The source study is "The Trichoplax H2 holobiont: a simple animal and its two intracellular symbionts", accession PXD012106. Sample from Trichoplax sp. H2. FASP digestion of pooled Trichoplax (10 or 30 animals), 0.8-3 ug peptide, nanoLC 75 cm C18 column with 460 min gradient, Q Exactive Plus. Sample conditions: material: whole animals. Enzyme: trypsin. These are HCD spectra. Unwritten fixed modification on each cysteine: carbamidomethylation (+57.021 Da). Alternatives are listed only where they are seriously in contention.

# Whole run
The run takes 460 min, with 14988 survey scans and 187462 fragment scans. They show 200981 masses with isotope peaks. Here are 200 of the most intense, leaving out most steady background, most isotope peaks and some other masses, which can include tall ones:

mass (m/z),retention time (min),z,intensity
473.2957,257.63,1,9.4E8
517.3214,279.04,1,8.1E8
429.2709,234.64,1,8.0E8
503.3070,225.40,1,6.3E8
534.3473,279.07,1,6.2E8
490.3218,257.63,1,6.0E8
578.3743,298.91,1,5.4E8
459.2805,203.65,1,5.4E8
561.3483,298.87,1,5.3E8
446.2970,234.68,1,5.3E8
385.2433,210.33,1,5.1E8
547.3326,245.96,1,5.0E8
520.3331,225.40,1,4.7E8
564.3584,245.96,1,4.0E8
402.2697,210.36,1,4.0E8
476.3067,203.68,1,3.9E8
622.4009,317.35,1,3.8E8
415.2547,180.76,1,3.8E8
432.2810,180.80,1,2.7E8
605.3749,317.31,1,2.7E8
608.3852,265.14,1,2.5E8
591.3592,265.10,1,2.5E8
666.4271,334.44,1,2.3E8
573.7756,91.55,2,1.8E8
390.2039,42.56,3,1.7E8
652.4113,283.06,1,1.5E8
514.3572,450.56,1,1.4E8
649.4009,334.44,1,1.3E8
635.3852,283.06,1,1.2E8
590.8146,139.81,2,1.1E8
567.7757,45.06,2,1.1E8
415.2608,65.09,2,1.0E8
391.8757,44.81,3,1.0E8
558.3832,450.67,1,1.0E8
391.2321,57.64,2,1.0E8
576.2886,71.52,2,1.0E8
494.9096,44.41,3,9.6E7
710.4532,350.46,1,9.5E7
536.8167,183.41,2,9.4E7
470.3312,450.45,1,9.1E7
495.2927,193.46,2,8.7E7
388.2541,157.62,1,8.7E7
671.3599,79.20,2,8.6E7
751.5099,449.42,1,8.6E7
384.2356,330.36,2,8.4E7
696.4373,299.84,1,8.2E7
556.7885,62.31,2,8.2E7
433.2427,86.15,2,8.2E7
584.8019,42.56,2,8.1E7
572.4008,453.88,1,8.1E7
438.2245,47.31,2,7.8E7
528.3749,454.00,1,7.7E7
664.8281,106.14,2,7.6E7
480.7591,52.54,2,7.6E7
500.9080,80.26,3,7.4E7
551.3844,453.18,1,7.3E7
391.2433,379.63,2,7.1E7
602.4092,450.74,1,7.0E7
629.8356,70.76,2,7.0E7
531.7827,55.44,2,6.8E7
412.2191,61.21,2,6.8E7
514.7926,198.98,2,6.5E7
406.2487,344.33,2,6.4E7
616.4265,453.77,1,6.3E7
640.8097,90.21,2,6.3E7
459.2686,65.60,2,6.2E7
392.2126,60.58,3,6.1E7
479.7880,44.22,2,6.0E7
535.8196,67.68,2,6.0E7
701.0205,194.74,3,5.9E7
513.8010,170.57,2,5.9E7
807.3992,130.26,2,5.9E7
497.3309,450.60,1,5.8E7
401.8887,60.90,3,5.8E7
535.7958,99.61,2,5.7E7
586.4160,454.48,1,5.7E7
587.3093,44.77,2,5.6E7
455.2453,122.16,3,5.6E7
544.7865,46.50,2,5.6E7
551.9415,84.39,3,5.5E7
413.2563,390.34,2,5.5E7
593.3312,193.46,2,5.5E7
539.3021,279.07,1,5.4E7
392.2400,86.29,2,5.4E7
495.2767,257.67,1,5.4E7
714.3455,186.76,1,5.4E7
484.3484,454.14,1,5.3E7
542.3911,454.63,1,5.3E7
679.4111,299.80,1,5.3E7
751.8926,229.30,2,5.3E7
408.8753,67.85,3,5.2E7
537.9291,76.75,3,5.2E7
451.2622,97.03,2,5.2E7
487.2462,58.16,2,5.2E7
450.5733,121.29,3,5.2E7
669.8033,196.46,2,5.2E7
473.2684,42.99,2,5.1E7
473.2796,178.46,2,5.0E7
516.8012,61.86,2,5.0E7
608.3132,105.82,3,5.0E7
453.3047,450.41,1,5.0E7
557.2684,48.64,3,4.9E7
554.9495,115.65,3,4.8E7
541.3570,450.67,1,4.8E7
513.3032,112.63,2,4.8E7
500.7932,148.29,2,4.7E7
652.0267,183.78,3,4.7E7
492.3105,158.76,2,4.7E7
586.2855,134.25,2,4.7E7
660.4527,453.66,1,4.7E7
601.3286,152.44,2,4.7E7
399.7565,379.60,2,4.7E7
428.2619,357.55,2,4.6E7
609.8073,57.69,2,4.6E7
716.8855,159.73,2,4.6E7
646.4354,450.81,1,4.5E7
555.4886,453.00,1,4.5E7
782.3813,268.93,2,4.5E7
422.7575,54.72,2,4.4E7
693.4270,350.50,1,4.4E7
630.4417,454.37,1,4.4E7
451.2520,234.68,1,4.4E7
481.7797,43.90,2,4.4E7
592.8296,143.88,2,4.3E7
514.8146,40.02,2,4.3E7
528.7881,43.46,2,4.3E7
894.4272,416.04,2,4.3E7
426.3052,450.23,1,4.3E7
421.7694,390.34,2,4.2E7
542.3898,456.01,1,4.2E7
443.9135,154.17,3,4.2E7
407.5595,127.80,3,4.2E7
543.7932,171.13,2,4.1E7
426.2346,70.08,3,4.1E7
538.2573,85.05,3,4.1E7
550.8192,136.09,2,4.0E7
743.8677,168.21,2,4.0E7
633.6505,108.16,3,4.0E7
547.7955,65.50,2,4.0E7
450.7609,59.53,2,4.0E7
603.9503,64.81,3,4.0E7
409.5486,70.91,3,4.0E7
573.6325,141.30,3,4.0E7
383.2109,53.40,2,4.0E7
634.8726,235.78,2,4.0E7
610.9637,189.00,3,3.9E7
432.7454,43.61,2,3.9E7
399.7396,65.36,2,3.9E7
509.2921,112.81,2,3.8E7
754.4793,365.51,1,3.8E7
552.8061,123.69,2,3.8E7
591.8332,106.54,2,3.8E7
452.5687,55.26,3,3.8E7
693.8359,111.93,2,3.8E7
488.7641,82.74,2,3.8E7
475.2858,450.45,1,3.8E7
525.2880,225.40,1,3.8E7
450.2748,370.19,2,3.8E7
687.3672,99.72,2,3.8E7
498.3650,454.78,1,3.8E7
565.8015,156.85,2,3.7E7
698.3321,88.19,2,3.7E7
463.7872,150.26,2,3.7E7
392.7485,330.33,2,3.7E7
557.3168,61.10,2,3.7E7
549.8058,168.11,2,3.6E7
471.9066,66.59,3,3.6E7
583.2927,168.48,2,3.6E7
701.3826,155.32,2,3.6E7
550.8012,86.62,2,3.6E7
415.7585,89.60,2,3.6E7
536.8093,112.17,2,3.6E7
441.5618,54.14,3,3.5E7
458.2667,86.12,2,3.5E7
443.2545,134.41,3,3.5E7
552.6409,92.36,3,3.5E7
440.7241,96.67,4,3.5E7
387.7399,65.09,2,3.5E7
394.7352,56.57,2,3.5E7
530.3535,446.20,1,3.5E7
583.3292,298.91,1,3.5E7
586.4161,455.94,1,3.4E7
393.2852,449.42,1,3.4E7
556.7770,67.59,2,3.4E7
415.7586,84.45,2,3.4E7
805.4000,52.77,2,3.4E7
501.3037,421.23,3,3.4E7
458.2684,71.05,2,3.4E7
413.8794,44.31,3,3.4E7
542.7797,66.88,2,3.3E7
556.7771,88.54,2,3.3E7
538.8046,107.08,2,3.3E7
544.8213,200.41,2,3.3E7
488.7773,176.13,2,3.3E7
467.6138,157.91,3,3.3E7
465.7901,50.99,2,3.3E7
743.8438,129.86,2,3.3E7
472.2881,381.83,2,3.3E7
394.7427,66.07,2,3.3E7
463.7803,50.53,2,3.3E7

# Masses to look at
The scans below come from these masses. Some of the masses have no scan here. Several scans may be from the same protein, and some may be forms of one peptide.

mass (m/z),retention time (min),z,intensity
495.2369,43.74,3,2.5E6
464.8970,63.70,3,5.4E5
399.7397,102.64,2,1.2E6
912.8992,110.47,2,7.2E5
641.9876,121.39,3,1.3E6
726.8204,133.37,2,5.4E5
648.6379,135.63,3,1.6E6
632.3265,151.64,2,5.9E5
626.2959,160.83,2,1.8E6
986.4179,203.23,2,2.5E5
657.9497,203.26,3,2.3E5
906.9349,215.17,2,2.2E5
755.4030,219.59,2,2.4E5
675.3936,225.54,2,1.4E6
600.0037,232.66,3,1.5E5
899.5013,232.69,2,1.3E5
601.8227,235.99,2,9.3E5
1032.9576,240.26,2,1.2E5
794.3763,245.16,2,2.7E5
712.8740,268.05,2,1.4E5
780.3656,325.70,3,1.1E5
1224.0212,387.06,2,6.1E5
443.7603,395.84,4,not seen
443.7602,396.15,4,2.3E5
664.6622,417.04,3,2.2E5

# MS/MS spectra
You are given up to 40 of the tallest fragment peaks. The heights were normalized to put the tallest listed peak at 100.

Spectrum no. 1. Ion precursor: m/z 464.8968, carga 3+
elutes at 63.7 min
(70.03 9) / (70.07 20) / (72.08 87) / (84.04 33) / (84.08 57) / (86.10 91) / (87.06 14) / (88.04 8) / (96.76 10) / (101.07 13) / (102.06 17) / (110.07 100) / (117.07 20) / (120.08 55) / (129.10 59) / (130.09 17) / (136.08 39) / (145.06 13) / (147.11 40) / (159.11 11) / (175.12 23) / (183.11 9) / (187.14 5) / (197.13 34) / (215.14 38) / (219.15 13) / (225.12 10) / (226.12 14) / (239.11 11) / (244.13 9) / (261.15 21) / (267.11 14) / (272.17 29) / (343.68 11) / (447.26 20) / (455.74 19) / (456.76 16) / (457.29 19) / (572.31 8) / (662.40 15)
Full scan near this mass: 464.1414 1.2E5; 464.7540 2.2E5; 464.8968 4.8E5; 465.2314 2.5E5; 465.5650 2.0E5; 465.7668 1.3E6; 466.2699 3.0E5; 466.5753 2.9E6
Fragment ions: 147.11: y1 +K, 261.15: y2 +N, 447.26: y4 +SV, 145.06: b2 +SG, 129.10: y1-H2O, 130.09: y1-NH3, 244.13: y2-NH3, 117.07: a2, 72.08: V immonium, 84.08: K-NH3 immonium, 86.10: L/I immonium, 87.06: N immonium, 88.04: D immonium, 110.07: H immonium, 136.08: Y immonium
Possible sequences:
- SGDLHSSYVSVNK (0.85)
Protein: Uncharacterized protein (TRIADDRAFT_49816, B3RJT2, Trichoplax adhaerens)

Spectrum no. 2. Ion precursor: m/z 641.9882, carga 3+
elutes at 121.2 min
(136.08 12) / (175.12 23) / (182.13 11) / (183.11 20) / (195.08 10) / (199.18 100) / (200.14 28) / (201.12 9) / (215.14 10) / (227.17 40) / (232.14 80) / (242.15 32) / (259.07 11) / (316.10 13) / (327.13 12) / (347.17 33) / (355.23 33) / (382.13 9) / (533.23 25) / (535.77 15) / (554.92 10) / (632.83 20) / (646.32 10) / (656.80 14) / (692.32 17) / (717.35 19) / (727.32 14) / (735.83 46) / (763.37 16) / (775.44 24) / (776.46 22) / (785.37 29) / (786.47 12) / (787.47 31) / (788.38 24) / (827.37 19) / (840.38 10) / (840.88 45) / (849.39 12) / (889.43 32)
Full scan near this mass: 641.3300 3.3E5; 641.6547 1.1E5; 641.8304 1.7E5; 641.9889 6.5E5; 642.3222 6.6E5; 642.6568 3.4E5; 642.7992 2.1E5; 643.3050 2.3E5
Fragment ions: 175.12: y1 +R, 232.14: y2 +G, 347.17: y3 +D, 533.23: y5 +AD, 646.32: y6 +L, 717.35: y7 +A, 889.43: y9 +TA, 656.80: y13++, 692.32: y14++ +A, 735.83: y15++ +S, 785.37: y16++ +V, 849.39: y17++ +Q, 227.17: b2 +II, 355.23: b3 +Q, 727.32: y15-NH3++, 840.38: y17-H2O++, 840.88: y17-NH3++, 199.18: a2, 242.15: int(IQ)
Possible sequences:
- IIQVSAGDNHTAALADDGR (0.99)
Protein: RCC1-like domain-containing protein (TRIADDRAFT_58118, B3S0X4, Trichoplax adhaerens)

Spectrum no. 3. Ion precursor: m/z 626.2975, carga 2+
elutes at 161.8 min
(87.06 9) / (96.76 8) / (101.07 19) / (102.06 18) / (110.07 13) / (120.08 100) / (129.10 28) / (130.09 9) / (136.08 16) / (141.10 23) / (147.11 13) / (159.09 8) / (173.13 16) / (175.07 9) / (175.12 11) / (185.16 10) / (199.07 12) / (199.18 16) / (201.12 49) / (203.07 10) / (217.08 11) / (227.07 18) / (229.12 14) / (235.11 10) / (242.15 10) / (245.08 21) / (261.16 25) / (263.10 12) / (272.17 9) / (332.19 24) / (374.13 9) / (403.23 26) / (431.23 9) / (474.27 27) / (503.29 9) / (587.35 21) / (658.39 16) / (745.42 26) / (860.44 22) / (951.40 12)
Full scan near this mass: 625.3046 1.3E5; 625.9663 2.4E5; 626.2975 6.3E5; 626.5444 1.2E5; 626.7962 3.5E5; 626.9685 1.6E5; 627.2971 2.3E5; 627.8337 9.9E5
Fragment ions: 147.11: y1 +K, 261.16: y3 +GG, 332.19: y4 +A, 403.23: y5 +A, 474.27: y6 +A, 587.35: y7 +L, 658.39: y8 +A, 745.42: y9 +S, 860.44: y10 +D, 245.08: b2 +ED, 129.10: y1-H2O, 130.09: y1-NH3, 227.07: b2-H2O, 374.13: b3-H2O, 102.06: a1, 217.08: a2, 175.07: int(DS-CO), 203.07: int(DS), 235.11: int(DF-CO), 263.10: int(DF), 120.08: F immonium
Possible sequences:
- EDFDSALAAAGGK (0.99)
Protein: Thioredoxin (TRIADDRAFT_62226, B3SD68, Trichoplax adhaerens)

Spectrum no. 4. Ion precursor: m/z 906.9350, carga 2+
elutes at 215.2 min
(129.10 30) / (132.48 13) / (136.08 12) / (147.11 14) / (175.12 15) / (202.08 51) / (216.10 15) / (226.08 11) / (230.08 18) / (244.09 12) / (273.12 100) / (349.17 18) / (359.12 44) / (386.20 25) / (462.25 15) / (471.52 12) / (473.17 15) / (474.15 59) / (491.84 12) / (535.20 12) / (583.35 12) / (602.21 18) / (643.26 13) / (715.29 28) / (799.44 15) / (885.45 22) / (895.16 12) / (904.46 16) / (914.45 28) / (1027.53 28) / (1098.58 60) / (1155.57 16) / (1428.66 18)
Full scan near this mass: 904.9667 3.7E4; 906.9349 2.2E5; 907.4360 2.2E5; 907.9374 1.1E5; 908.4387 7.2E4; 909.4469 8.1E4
Fragment ions: 147.11: y1 +K, 349.17: y3 +SD, 462.25: y4 +L, 799.44: y7 +THV, 914.45: y8 +D, 1027.53: y9 +I, 1098.58: y10 +A, 244.09: b2 +[Acetyl]-SN, 359.12: b3 +D, 474.15: b4 +D, 602.21: b5 +Q, 715.29: b6 +L, 129.10: y1-H2O, 226.08: b2-H2O, 216.10: a2, 202.08: int(ND-CO), 230.08: int(ND)
Possible sequences:
- [Acetyl]-SNDDQLAIDTHVLSDK (0.99)
Protein: Protein phosphatase 1 regulatory subunit 37 (TRIADDRAFT_59797, B3S6G5, Trichoplax adhaerens)

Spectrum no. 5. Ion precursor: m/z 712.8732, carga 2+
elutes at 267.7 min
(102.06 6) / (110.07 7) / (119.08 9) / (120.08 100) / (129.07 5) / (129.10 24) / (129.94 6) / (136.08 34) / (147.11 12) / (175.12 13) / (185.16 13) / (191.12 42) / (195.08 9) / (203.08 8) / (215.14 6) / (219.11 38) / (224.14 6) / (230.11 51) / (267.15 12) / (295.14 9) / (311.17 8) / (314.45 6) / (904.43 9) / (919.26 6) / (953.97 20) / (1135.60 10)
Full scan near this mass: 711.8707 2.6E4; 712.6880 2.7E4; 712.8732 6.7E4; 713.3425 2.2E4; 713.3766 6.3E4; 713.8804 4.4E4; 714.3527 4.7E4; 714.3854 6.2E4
Fragment ions: nothing assigned
Possible sequences: no reliable match

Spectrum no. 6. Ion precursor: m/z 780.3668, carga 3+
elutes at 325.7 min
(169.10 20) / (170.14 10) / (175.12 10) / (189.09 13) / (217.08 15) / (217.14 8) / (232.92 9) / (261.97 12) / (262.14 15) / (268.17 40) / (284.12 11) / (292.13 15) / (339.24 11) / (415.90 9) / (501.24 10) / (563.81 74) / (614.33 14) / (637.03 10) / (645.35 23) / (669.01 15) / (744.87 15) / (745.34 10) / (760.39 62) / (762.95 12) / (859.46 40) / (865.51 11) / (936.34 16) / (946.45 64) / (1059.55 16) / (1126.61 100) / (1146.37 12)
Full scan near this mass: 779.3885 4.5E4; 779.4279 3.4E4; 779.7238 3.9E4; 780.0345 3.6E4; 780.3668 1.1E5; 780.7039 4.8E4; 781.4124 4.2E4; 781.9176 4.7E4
Fragment ions: 645.35: y6, 760.39: y7 +D, 859.46: y8 +V, 1126.61: y11 +PGL, 563.81: y11++, 217.08: b2 +DT, 936.34: b9, 189.09: a2, 268.17: int(LPG)
Possible sequences:
- DTSDTSEAEYLPGLVDGLDNVK isolated at M+1 (0.90)
Protein: RCC1-like domain-containing protein (TRIADDRAFT_58118, B3S0X4, Trichoplax adhaerens)

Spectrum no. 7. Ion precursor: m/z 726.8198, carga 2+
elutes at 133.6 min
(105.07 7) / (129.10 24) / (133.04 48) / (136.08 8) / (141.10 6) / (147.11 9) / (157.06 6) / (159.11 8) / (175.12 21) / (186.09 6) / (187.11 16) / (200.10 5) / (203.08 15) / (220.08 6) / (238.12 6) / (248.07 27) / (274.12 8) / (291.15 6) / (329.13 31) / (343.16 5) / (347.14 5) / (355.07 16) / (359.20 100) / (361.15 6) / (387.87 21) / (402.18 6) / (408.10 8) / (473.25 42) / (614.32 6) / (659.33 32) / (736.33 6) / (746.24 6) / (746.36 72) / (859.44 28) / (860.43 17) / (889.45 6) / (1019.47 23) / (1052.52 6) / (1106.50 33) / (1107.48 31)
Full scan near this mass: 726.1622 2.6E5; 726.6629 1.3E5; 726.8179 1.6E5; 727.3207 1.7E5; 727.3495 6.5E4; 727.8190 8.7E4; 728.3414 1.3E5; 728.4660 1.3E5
Fragment ions: 175.12: y1 +R, 359.20: y3 +PS, 473.25: y4 +N, 659.33: y5 +W, 746.36: y6 +S, 859.44: y7 +L, 1019.47: y8 +C, 1106.50: y9 +S, 187.11: b2 +VS, 347.14: b3 +C, 329.13: b3-H2O, 159.11: a2, 220.08: int(SC-CO), 248.07: int(SC), 274.12: int(CL), 361.15: int(SCL), 408.10: int(CSC), 133.04: C(cam) immonium
Possible sequences:
- VSCSCLSWNPSR (0.99)
Protein: Nucleoporin SEH1 (TRIADDRAFT_55614, B3RVD5, Trichoplax adhaerens)

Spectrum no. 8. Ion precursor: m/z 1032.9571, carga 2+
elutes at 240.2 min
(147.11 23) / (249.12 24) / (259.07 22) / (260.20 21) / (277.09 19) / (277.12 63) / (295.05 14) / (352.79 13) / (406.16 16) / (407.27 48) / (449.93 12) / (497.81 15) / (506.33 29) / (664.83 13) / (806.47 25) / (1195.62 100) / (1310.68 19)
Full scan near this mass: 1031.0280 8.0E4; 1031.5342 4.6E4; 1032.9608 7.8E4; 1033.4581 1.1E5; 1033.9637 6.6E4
Fragment ions: 147.11: y1 +K, 260.20: y2 +L, 407.27: y3 +F, 506.33: y4 +V, 806.47: y7 +SNV, 1195.62: y10 +PEY, 277.12: b2 +FE, 406.16: b3 +E, 249.12: a2, 259.07: int(EM[Oxidation]-H2O), 277.09: int(EM[Oxidation])
Possible sequences:
- FEEM[Oxidation]SDDPEYSNVVFLK (0.99)
Protein: Thioredoxin (TRIADDRAFT_62226, B3SD68, Trichoplax adhaerens)

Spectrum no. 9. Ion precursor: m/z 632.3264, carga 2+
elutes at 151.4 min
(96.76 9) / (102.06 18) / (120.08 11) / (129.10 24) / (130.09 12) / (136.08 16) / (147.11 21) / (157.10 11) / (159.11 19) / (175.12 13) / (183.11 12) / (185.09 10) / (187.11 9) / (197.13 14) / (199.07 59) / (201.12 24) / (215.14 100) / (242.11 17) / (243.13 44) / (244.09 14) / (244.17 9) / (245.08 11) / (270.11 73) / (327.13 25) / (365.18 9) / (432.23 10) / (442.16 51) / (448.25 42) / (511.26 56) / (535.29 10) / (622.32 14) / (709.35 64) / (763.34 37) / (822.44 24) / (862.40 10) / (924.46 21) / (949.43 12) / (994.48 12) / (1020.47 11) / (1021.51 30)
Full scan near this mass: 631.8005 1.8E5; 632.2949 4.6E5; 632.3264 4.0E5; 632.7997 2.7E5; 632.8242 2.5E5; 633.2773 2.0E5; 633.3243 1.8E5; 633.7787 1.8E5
Fragment ions: 147.11: y1 +K, 924.46: y8, 1021.51: y9 +P, 511.26: y9++, 243.13: b2 +IE, 129.10: y1-H2O, 130.09: y1-NH3, 215.14: a2, 102.06: E immonium, 136.08: Y immonium
Possible sequences:
- IEPSDAYVLEK (0.90)
Protein: N-terminal methionine N(alpha)-acetyltransferase NatE (TRIADDRAFT_23961, B3RW80, Trichoplax adhaerens)

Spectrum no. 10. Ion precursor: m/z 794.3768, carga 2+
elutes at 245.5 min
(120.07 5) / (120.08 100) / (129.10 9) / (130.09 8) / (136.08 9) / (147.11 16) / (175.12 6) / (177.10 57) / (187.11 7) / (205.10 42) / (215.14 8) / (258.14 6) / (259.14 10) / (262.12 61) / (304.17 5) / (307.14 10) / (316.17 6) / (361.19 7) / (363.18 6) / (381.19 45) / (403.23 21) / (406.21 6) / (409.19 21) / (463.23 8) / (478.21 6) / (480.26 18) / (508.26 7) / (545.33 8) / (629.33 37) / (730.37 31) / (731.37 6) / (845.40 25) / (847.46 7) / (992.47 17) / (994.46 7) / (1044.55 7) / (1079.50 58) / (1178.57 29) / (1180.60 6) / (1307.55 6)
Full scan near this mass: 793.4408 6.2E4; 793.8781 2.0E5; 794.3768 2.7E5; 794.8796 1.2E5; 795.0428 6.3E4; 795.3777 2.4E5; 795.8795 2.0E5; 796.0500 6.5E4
Fragment ions: nothing assigned
Possible sequences: none found

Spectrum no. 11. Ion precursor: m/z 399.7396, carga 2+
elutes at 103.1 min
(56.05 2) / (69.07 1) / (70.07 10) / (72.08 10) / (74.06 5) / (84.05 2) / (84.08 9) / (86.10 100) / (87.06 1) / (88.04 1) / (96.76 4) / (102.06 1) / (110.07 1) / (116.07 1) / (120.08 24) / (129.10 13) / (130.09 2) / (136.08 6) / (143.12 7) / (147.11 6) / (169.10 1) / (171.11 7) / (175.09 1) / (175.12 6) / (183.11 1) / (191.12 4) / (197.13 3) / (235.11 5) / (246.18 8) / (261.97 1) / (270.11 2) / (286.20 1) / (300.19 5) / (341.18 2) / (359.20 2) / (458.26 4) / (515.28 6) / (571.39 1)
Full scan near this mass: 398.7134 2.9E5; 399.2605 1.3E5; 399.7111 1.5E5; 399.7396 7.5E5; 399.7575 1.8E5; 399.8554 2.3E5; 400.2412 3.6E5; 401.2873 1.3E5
Fragment ions: 147.11: y1 +K, 246.18: y2 +V, 458.26: y4 +PD, 515.28: y5 +G, 171.11: b2 +LG, 129.10: y1-H2O, 130.09: y1-NH3, 143.12: a2, 270.11: int(GPD), 70.07: P immonium, 72.08: V immonium, 84.08: K-NH3 immonium, 86.10: L/I immonium, 88.04: D immonium
Possible sequences:
- LGLGPDVK (0.99)
Protein: RCC1-like domain-containing protein (TRIADDRAFT_58118, B3S0X4, Trichoplax adhaerens)

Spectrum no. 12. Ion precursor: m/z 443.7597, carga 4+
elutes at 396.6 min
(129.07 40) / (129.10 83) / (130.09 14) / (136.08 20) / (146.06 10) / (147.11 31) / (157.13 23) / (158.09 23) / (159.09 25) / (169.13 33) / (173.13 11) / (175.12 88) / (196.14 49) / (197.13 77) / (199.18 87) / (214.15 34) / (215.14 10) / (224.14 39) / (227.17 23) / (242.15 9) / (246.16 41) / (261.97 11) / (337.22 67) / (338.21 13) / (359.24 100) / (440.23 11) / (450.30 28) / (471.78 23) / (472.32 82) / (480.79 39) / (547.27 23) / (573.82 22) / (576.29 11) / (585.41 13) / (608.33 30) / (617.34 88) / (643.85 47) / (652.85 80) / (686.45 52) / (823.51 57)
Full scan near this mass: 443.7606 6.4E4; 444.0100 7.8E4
Fragment ions: 175.12: y1 +R, 246.16: y2 +A, 359.24: y3 +L, 472.32: y4 +I, 585.41: y5 +L, 686.45: y6 +T, 823.51: y7 +H, 480.79: y8++ +H, 573.82: y10++ +GE, 617.34: y11++ +S, 652.85: y12++ +A, 242.15: b2 +QI, 158.09: y1-NH3, 471.78: y8-H2O++, 608.33: y11-H2O++, 643.85: y12-H2O++, 224.14: b2-H2O, 337.22: b3-H2O, 338.21: b3-NH3, 450.30: b4-H2O, 214.15: a2, 197.13: int(TL-H2O), 199.18: int(IL-CO), 215.14: int(TL), 227.17: int(IL)
Possible sequences:
- QILIASGEHHTLILAR (0.99)
Protein: RCC1-like domain-containing protein (TRIADDRAFT_58118, B3S0X4, Trichoplax adhaerens)

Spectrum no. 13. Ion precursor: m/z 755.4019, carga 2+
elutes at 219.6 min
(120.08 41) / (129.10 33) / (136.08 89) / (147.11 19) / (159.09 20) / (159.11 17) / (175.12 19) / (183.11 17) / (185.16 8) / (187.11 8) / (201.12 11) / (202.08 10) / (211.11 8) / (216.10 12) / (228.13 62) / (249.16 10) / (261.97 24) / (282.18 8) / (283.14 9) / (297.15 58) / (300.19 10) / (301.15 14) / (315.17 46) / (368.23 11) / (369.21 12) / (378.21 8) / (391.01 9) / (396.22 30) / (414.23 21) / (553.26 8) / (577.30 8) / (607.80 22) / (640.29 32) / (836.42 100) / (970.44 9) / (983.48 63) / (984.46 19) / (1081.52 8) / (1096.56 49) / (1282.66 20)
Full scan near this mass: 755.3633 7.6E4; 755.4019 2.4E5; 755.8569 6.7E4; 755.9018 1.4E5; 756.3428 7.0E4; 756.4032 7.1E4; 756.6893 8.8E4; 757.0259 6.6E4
Fragment ions: 147.11: y1 +K, 553.26: y4 +YNE, 640.29: y5 +S, 836.42: y7 +PV, 983.48: y8 +F, 1096.56: y9 +I, 1282.66: y11 +SV, 228.13: b2 +LN, 315.17: b3 +S, 414.23: b4 +V, 129.10: y1-H2O, 211.11: b2-NH3, 297.15: b3-H2O, 396.22: b4-H2O, 159.11: int(SV-CO), 187.11: int(SV), 202.08: int(NS), 282.18: int(SVI-H2O), 300.19: int(SVI), 120.08: F immonium, 136.08: Y immonium
Possible sequences:
- LNSVIFPVSYNEK (0.99)
Protein: N-terminal methionine N(alpha)-acetyltransferase NatE (TRIADDRAFT_23961, B3RW80, Trichoplax adhaerens)

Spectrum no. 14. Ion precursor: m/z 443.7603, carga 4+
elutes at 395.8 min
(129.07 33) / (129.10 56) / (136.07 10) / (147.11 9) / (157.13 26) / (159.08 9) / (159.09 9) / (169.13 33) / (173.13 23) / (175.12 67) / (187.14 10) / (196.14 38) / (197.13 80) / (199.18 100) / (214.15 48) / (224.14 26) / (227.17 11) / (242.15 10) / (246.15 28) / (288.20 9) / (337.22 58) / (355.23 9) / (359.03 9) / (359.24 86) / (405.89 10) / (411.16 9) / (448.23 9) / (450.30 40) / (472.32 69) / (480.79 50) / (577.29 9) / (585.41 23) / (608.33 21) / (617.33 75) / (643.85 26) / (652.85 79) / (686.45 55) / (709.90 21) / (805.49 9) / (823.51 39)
Same precursor as scan 12. Recurring here: scan 12's y3, y4, y5, y6, y7, y8++, y11++ and y12++.
Fragment ions: 175.12: y1 +R, 246.15: y2 +A, 359.24: y3 +L, 472.32: y4 +I, 585.41: y5 +L, 686.45: y6 +T, 823.51: y7 +H, 480.79: y8++ +H, 617.33: y11++ +SGE, 652.85: y12++ +A, 242.15: b2 +QI, 355.23: b3 +L, 805.49: y7-H2O, 608.33: y11-H2O++, 643.85: y12-H2O++, 224.14: b2-H2O, 337.22: b3-H2O, 450.30: b4-H2O, 214.15: a2, 159.08: int(AS), 199.18: int(IL-CO), 227.17: int(IL), 411.16: int(SGEH)
Possible sequences:
- QILIASGEHHTLILAR (0.99)
Protein: RCC1-like domain-containing protein (TRIADDRAFT_58118, B3S0X4, Trichoplax adhaerens)

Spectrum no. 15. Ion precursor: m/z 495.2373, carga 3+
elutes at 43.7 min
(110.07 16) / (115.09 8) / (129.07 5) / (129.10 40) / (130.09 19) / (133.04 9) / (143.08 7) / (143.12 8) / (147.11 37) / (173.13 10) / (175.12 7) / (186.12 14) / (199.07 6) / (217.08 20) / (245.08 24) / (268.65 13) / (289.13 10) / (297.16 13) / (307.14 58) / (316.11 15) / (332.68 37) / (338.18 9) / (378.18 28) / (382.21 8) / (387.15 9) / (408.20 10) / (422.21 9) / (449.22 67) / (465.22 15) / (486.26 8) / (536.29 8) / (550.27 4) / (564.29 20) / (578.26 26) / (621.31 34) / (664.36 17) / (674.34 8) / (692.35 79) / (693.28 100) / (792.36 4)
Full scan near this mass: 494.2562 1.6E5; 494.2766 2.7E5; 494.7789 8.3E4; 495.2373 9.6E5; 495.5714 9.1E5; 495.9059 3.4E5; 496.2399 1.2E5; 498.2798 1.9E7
Fragment ions: nothing assigned
Possible sequences: none found
Some peaks fit a peptide that may have been co-isolated: AAQHGVGAVNEAACK (3+), giving 143.08: b2, 147.11: y1, 307.14: y2, 378.18: y3, 408.20: b4, 449.22: y4, 564.29: b6, 578.26: y5, 621.31: b7, 692.35: b8

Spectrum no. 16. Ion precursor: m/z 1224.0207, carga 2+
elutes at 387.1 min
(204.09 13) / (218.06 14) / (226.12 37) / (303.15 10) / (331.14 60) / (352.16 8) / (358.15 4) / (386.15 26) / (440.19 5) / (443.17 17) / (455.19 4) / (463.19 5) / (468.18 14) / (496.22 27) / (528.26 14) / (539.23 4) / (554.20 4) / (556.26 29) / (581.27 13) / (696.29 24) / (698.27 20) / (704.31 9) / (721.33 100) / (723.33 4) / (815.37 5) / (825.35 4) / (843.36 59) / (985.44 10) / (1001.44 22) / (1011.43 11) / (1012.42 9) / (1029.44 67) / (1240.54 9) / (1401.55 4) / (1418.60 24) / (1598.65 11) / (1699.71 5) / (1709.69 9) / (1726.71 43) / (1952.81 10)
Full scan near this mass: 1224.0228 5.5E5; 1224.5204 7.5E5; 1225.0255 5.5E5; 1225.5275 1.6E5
Fragment ions: nothing assigned
Possible sequences: unknown

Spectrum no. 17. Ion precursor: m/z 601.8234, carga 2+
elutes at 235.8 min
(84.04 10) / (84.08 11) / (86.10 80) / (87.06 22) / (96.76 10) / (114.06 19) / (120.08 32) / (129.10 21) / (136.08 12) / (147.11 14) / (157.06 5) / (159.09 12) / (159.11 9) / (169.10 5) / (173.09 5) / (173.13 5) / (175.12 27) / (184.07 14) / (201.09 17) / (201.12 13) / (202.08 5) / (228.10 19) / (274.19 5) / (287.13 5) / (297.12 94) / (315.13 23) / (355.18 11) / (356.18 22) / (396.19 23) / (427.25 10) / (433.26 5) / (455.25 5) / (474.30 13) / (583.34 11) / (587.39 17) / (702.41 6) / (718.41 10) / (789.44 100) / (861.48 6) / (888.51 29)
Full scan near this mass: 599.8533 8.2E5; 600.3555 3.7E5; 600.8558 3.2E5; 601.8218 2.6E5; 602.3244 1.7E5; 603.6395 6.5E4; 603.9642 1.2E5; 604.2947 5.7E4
Fragment ions: 175.12: y1 +R, 274.19: y2 +V, 474.30: y4 +SI, 587.39: y5 +L, 702.41: y6 +D, 789.44: y7 +S, 888.51: y8 +V, 114.06: b1 +[Acetyl]-A, 228.10: b2 +N, 315.13: b3 +S, 297.12: b3-H2O, 396.19: b4-H2O, 287.13: a3, 173.13: int(LS-CO), 184.07: int(NS-H2O), 201.12: int(LS), 202.08: int(NS), 86.10: L/I immonium, 87.06: N immonium
Possible sequences:
- [Acetyl]-ANSVSDLSIVR (0.99)
Protein: Nucleoporin SEH1 (TRIADDRAFT_55614, B3RVD5, Trichoplax adhaerens)

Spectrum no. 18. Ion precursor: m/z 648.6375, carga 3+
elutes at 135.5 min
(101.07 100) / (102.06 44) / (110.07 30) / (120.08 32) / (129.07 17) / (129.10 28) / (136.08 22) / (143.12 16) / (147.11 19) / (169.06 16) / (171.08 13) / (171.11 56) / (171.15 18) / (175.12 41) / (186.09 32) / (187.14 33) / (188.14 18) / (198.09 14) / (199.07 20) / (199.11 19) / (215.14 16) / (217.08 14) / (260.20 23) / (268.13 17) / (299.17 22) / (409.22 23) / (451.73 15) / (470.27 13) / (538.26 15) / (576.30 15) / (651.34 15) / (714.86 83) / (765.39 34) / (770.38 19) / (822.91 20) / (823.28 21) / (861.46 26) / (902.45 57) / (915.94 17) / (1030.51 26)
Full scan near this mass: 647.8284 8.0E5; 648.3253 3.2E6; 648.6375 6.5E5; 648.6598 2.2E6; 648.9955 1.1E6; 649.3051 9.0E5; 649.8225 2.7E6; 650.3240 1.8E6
Fragment ions: 147.11: y1 +K, 260.20: y2 +I, 576.30: y5 +NSD, 861.46: y8 +TLA, 129.10: y1-H2O, 102.06: a1, 110.07: H immonium
Possible sequences:
- ECSHPTEIETLANSDIK (0.90)
Protein: RCC1-like domain-containing protein (TRIADDRAFT_58118, B3S0X4, Trichoplax adhaerens)
Probably mixed in: LGQSEPTSLQHNLEAYR (3+), giving 171.11: b2, 175.12: y1, 299.17: b3, 409.22: y3, 538.26: y4, 651.34: y5, 765.39: y6, 902.45: y7, 1030.51: y8

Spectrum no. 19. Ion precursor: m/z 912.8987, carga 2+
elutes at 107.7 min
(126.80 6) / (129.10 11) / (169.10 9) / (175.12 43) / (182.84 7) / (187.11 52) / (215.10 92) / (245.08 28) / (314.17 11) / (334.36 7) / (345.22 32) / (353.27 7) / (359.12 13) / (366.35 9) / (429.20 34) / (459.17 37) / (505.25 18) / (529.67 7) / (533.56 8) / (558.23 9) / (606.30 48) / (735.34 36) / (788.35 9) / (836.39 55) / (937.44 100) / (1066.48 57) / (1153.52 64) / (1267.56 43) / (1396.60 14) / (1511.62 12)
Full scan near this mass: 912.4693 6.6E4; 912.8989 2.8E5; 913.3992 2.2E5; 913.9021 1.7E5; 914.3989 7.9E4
Fragment ions: 175.12: y1 +R, 345.22: y3 +GI, 505.25: y4 +C, 606.30: y5 +T, 735.34: y6 +E, 836.39: y7 +T, 937.44: y8 +T, 1066.48: y9 +E, 1153.52: y10 +S, 1267.56: y11 +N, 1396.60: y12 +E, 1511.62: y13 +D, 215.10: b2 +VD, 314.17: b3 +V, 429.20: b4 +D, 558.23: b5 +E, 187.11: a2, 245.08: int(DE), 359.12: int(DEN), 459.17: int(DVDE)
Possible sequences:
- VDVDENSETTETCGIR (0.99)
Protein: Thioredoxin (TRIADDRAFT_62226, B3SD68, Trichoplax adhaerens)

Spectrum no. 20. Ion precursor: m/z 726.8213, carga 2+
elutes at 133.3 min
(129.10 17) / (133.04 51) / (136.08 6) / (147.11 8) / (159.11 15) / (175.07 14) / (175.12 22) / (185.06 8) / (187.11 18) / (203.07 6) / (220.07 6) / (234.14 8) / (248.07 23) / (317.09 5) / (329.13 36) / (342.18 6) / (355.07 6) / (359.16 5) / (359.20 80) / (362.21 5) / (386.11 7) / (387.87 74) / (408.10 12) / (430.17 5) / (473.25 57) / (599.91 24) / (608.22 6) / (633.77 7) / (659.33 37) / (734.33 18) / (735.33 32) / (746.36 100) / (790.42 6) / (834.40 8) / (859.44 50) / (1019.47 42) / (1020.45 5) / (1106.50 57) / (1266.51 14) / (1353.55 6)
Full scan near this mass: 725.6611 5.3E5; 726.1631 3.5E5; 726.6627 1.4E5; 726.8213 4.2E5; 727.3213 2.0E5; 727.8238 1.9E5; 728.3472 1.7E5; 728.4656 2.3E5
Same precursor as scan 7 and at about the same time. The peaks in common include that scan's y1, y3, y4, y5, y6, y7, y8 and y9.
Fragment ions: 175.12: y1 +R, 359.20: y3 +PS, 473.25: y4 +N, 659.33: y5 +W, 746.36: y6 +S, 859.44: y7 +L, 1019.47: y8 +C, 1106.50: y9 +S, 633.77: y10++ +C, 1353.55: y11 +S, 187.11: b2 +VS, 342.18: y3-NH3, 329.13: b3-H2O, 159.11: a2, 220.07: int(SC-CO), 248.07: int(SC), 408.10: int(CSC), 133.04: C(cam) immonium
Possible sequences:
- VSCSCLSWNPSR (0.99)
Protein: Nucleoporin SEH1 (TRIADDRAFT_55614, B3RVD5, Trichoplax adhaerens)

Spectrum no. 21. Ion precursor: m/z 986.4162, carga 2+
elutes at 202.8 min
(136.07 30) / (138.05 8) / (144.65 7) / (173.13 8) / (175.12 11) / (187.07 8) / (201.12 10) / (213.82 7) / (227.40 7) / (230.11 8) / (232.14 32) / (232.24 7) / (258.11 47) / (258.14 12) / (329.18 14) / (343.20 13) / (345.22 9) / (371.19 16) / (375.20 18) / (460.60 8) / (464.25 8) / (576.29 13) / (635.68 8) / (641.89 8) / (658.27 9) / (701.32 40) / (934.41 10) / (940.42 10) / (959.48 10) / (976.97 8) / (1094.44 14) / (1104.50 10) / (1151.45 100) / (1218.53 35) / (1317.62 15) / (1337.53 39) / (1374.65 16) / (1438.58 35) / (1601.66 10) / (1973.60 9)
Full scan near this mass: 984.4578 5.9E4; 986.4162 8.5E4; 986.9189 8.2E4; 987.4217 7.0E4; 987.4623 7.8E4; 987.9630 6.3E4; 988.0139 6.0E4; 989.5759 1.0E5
Fragment ions: 175.12: y1 +R, 232.14: y2 +G, 345.22: y3 +L, 576.29: y5 +CA, 934.41: y8 +NDE, 1094.44: y9 +C, 1151.45: y10 +G, 1337.53: y11 +W, 1438.58: y12 +T, 1601.66: y13 +Y, 258.11: b3 +AGE, 371.19: b4 +I, 230.11: a3, 343.20: a4, 187.07: int(GE), 136.07: Y immonium
Possible sequences:
- AGEIYTWGCNDECALGR (0.99)
Protein: RCC1-like domain-containing protein (TRIADDRAFT_58118, B3S0X4, Trichoplax adhaerens)
Probably mixed in: SLGYAYVNFQQPNDAER (2+), giving 201.12: b2, 258.14: b3, 375.20: y3, 701.32: y6, 1317.62: y11

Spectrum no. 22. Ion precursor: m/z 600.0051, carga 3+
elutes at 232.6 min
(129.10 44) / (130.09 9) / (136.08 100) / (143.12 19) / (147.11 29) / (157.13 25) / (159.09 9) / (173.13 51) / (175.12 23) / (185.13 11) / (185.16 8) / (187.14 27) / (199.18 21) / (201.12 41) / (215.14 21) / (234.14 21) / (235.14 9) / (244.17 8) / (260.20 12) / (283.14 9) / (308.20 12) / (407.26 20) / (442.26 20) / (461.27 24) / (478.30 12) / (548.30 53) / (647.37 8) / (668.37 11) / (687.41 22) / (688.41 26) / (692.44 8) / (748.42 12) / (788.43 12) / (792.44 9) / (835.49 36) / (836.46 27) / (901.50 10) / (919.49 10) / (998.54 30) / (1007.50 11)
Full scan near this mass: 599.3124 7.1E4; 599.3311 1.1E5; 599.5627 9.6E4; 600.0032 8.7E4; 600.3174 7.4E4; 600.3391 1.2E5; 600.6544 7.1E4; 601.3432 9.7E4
Fragment ions: 147.11: y1 +K, 234.14: y2 +S, 461.27: y5 +GGI, 548.30: y6 +S, 647.37: y7 +V, 748.42: y8 +T, 1007.50: y11 +GSD, 792.44: y17++, 215.14: b2 +IT, 692.44: b7, 129.10: y1-H2O, 130.09: y1-NH3, 187.14: a2, 308.20: int(PPL), 407.26: int(PPLV), 478.30: int(PPLVA)
Possible sequences:
- ITPPLVAVGSDTVSGGISK (0.99)
Protein: Nucleoporin SEH1 (TRIADDRAFT_55614, B3RVD5, Trichoplax adhaerens)

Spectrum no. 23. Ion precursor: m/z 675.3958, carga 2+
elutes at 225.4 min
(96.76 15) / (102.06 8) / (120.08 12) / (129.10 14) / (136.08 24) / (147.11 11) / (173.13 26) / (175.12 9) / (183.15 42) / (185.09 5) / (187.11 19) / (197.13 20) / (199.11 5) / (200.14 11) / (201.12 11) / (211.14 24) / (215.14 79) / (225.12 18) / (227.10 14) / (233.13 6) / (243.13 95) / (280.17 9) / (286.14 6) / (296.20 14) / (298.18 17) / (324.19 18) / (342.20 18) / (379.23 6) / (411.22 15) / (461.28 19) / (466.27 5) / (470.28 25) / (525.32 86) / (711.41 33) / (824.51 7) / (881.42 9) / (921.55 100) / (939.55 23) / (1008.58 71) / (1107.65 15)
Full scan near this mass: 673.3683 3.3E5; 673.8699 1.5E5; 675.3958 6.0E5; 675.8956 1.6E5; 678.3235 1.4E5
Fragment ions: 175.12: y1 +R, 525.32: y5, 711.41: y7 +SV, 921.55: y9 +PI, 461.28: y9++, 1008.58: y10 +S, 1107.65: y11 +V, 243.13: b2 +EL, 342.20: b3 +V, 225.12: b2-H2O, 324.19: b3-H2O, 411.22: b4-H2O, 102.06: a1, 215.14: a2, 173.13: int(IS-CO), 183.15: int(PI-CO), 185.09: int(SP), 187.11: int(VS), 197.13: int(VP), 201.12: int(IS), 211.14: int(PI), 280.17: int(SPI-H2O), 298.18: int(SPI)
Possible sequences:
- ELVSPISVPGPVR (0.99)
Protein: Nucleoporin SEH1 (TRIADDRAFT_55614, B3RVD5, Trichoplax adhaerens)

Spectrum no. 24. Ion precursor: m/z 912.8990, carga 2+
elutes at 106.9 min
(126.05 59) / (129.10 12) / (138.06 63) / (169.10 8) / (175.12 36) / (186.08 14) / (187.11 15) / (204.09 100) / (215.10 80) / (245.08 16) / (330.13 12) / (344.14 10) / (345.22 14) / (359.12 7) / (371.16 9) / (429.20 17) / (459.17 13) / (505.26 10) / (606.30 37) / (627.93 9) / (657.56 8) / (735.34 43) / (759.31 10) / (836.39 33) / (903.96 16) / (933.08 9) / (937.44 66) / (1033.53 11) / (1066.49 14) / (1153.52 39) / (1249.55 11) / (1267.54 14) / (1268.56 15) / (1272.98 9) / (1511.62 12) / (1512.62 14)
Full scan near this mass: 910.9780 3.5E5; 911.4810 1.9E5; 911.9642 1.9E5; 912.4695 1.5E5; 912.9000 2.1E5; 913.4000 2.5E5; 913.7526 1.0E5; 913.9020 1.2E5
Same precursor as scan 19. The peaks in common include that scan's y5, y6, y7, y8, y9, y10, y11 and y13.
Fragment ions: 175.12: y1 +R, 345.22: y3 +GI, 505.26: y4 +C, 606.30: y5 +T, 735.34: y6 +E, 836.39: y7 +T, 937.44: y8 +T, 1066.49: y9 +E, 1153.52: y10 +S, 1267.54: y11 +N, 1511.62: y13 +DE, 215.10: b2 +VD, 429.20: b4 +VD, 759.31: b7 +ENS, 1249.55: y11-H2O, 187.11: a2, 245.08: int(DE), 330.13: int(DVD), 344.14: int(VDE), 359.12: int(DEN), 459.17: int(DVDE), 1512.62: y13 M+1
Possible sequences:
- VDVDENSETTETCGIR (0.99)
Protein: Thioredoxin (TRIADDRAFT_62226, B3SD68, Trichoplax adhaerens)

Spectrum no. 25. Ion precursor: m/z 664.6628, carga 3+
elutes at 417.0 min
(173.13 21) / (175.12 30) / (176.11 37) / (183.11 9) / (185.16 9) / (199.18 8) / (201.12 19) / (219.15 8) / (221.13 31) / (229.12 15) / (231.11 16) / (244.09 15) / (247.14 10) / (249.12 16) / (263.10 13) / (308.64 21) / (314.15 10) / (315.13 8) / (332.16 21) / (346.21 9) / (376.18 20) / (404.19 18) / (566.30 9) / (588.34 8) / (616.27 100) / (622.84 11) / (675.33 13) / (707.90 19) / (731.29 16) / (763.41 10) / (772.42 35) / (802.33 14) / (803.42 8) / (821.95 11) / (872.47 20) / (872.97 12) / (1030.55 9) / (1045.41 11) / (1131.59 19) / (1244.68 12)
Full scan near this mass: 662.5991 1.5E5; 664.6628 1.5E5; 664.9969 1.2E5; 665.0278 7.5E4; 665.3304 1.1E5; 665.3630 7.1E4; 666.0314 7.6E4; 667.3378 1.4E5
Fragment ions: 175.12: y1 +R, 404.19: y3 +ND, 616.27: y5 +PD, 308.64: y5++, 731.29: y6 +D, 802.33: y7 +A, 1045.41: y9 +DQ, 263.10: b2 +FD, 376.18: b3 +L, 315.13: int(DQA), 346.21: int(FVV)
Possible sequences:
- FDLIFVVLDQADPDNDR (0.98)
Protein: DNA replication licensing factor MCM3 (TRIADDRAFT_50536, B3S1I2, Trichoplax adhaerens)
Probably mixed in: FTTVEGLLTNLKEELER (3+), giving 249.12: b2, 675.33: y5, 803.42: y6, 1030.55: y8, 1131.59: y9, 1244.68: y10

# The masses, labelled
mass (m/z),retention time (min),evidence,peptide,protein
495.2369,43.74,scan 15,unlabelled,-
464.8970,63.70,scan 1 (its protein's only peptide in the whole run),SGDLHSSYVSVNK,Uncharacterized protein (B3RJT2) (rests on one peptide)
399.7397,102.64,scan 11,LGLGPDVK,RCC1-like domain-containing protein (B3S0X4)
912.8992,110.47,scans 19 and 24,VDVDENSETTETCGIR,Thioredoxin (B3SD68)
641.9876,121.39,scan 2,IIQVSAGDNHTAALADDGR,RCC1-like domain-containing protein (B3S0X4)
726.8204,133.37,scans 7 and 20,VSCSCLSWNPSR,Nucleoporin SEH1 (B3RVD5)
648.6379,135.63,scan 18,ECSHPTEIETLANSDIK,RCC1-like domain-containing protein (B3S0X4)
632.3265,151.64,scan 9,IEPSDAYVLEK,N-terminal methionine N(alpha)-acetyltransferase NatE (B3RW80)
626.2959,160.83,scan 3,EDFDSALAAAGGK,Thioredoxin (B3SD68)
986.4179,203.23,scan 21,AGEIYTWGCNDECALGR,RCC1-like domain-containing protein (B3S0X4)
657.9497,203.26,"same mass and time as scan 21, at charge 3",AGEIYTWGCNDECALGR,RCC1-like domain-containing protein (B3S0X4)
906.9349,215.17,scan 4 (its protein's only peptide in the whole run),[Acetyl]-SNDDQLAIDTHVLSDK,Protein phosphatase 1 regulatory subunit 37 (B3S6G5) (rests on one peptide)
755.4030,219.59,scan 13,LNSVIFPVSYNEK,N-terminal methionine N(alpha)-acetyltransferase NatE (B3RW80)
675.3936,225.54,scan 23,ELVSPISVPGPVR,Nucleoporin SEH1 (B3RVD5)
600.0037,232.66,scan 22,ITPPLVAVGSDTVSGGISK,Nucleoporin SEH1 (B3RVD5)
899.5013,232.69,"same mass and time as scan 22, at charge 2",ITPPLVAVGSDTVSGGISK,Nucleoporin SEH1 (B3RVD5)
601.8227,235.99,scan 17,[Acetyl]-ANSVSDLSIVR,Nucleoporin SEH1 (B3RVD5)
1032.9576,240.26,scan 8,FEEM[Oxidation]SDDPEYSNVVFLK,Thioredoxin (B3SD68)
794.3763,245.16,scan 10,unlabelled,-
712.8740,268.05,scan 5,unlabelled,-
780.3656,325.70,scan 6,DTSDTSEAEYLPGLVDGLDNVK isolated at M+1,RCC1-like domain-containing protein (B3S0X4)
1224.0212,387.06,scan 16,unlabelled,-
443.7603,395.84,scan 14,QILIASGEHHTLILAR,RCC1-like domain-containing protein (B3S0X4)
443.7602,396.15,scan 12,QILIASGEHHTLILAR,RCC1-like domain-containing protein (B3S0X4)
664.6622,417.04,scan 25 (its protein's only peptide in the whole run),FDLIFVVLDQADPDNDR,DNA replication licensing factor MCM3 (B3S1I2) (rests on one peptide)

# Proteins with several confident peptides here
- Scans 2, 6, 11, 12, 14, 18 and 21: 6 peptides of RCC1-like domain-containing protein (TRIADDRAFT_58118, B3S0X4, Trichoplax adhaerens). These scans cover residues 89-146, 307-322 and 337-361 of its 429 residues.
- Scans 3, 8, 19 and 24: 3 peptides of Thioredoxin (TRIADDRAFT_62226, B3SD68, Trichoplax adhaerens). These scans cover residues 10-22 and 43-75 of its 114 residues.
- Scans 7, 17, 20, 22 and 23: 4 peptides of Nucleoporin SEH1 (TRIADDRAFT_55614, B3RVD5, Trichoplax adhaerens). These scans cover residues 2-12, 169-199 and 215-227 of its 350 residues.
- Scans 9 and 13: 2 peptides of N-terminal methionine N(alpha)-acetyltransferase NatE (TRIADDRAFT_23961, B3RW80, Trichoplax adhaerens). These scans cover residues 18-30 and 138-148 of its 151 residues.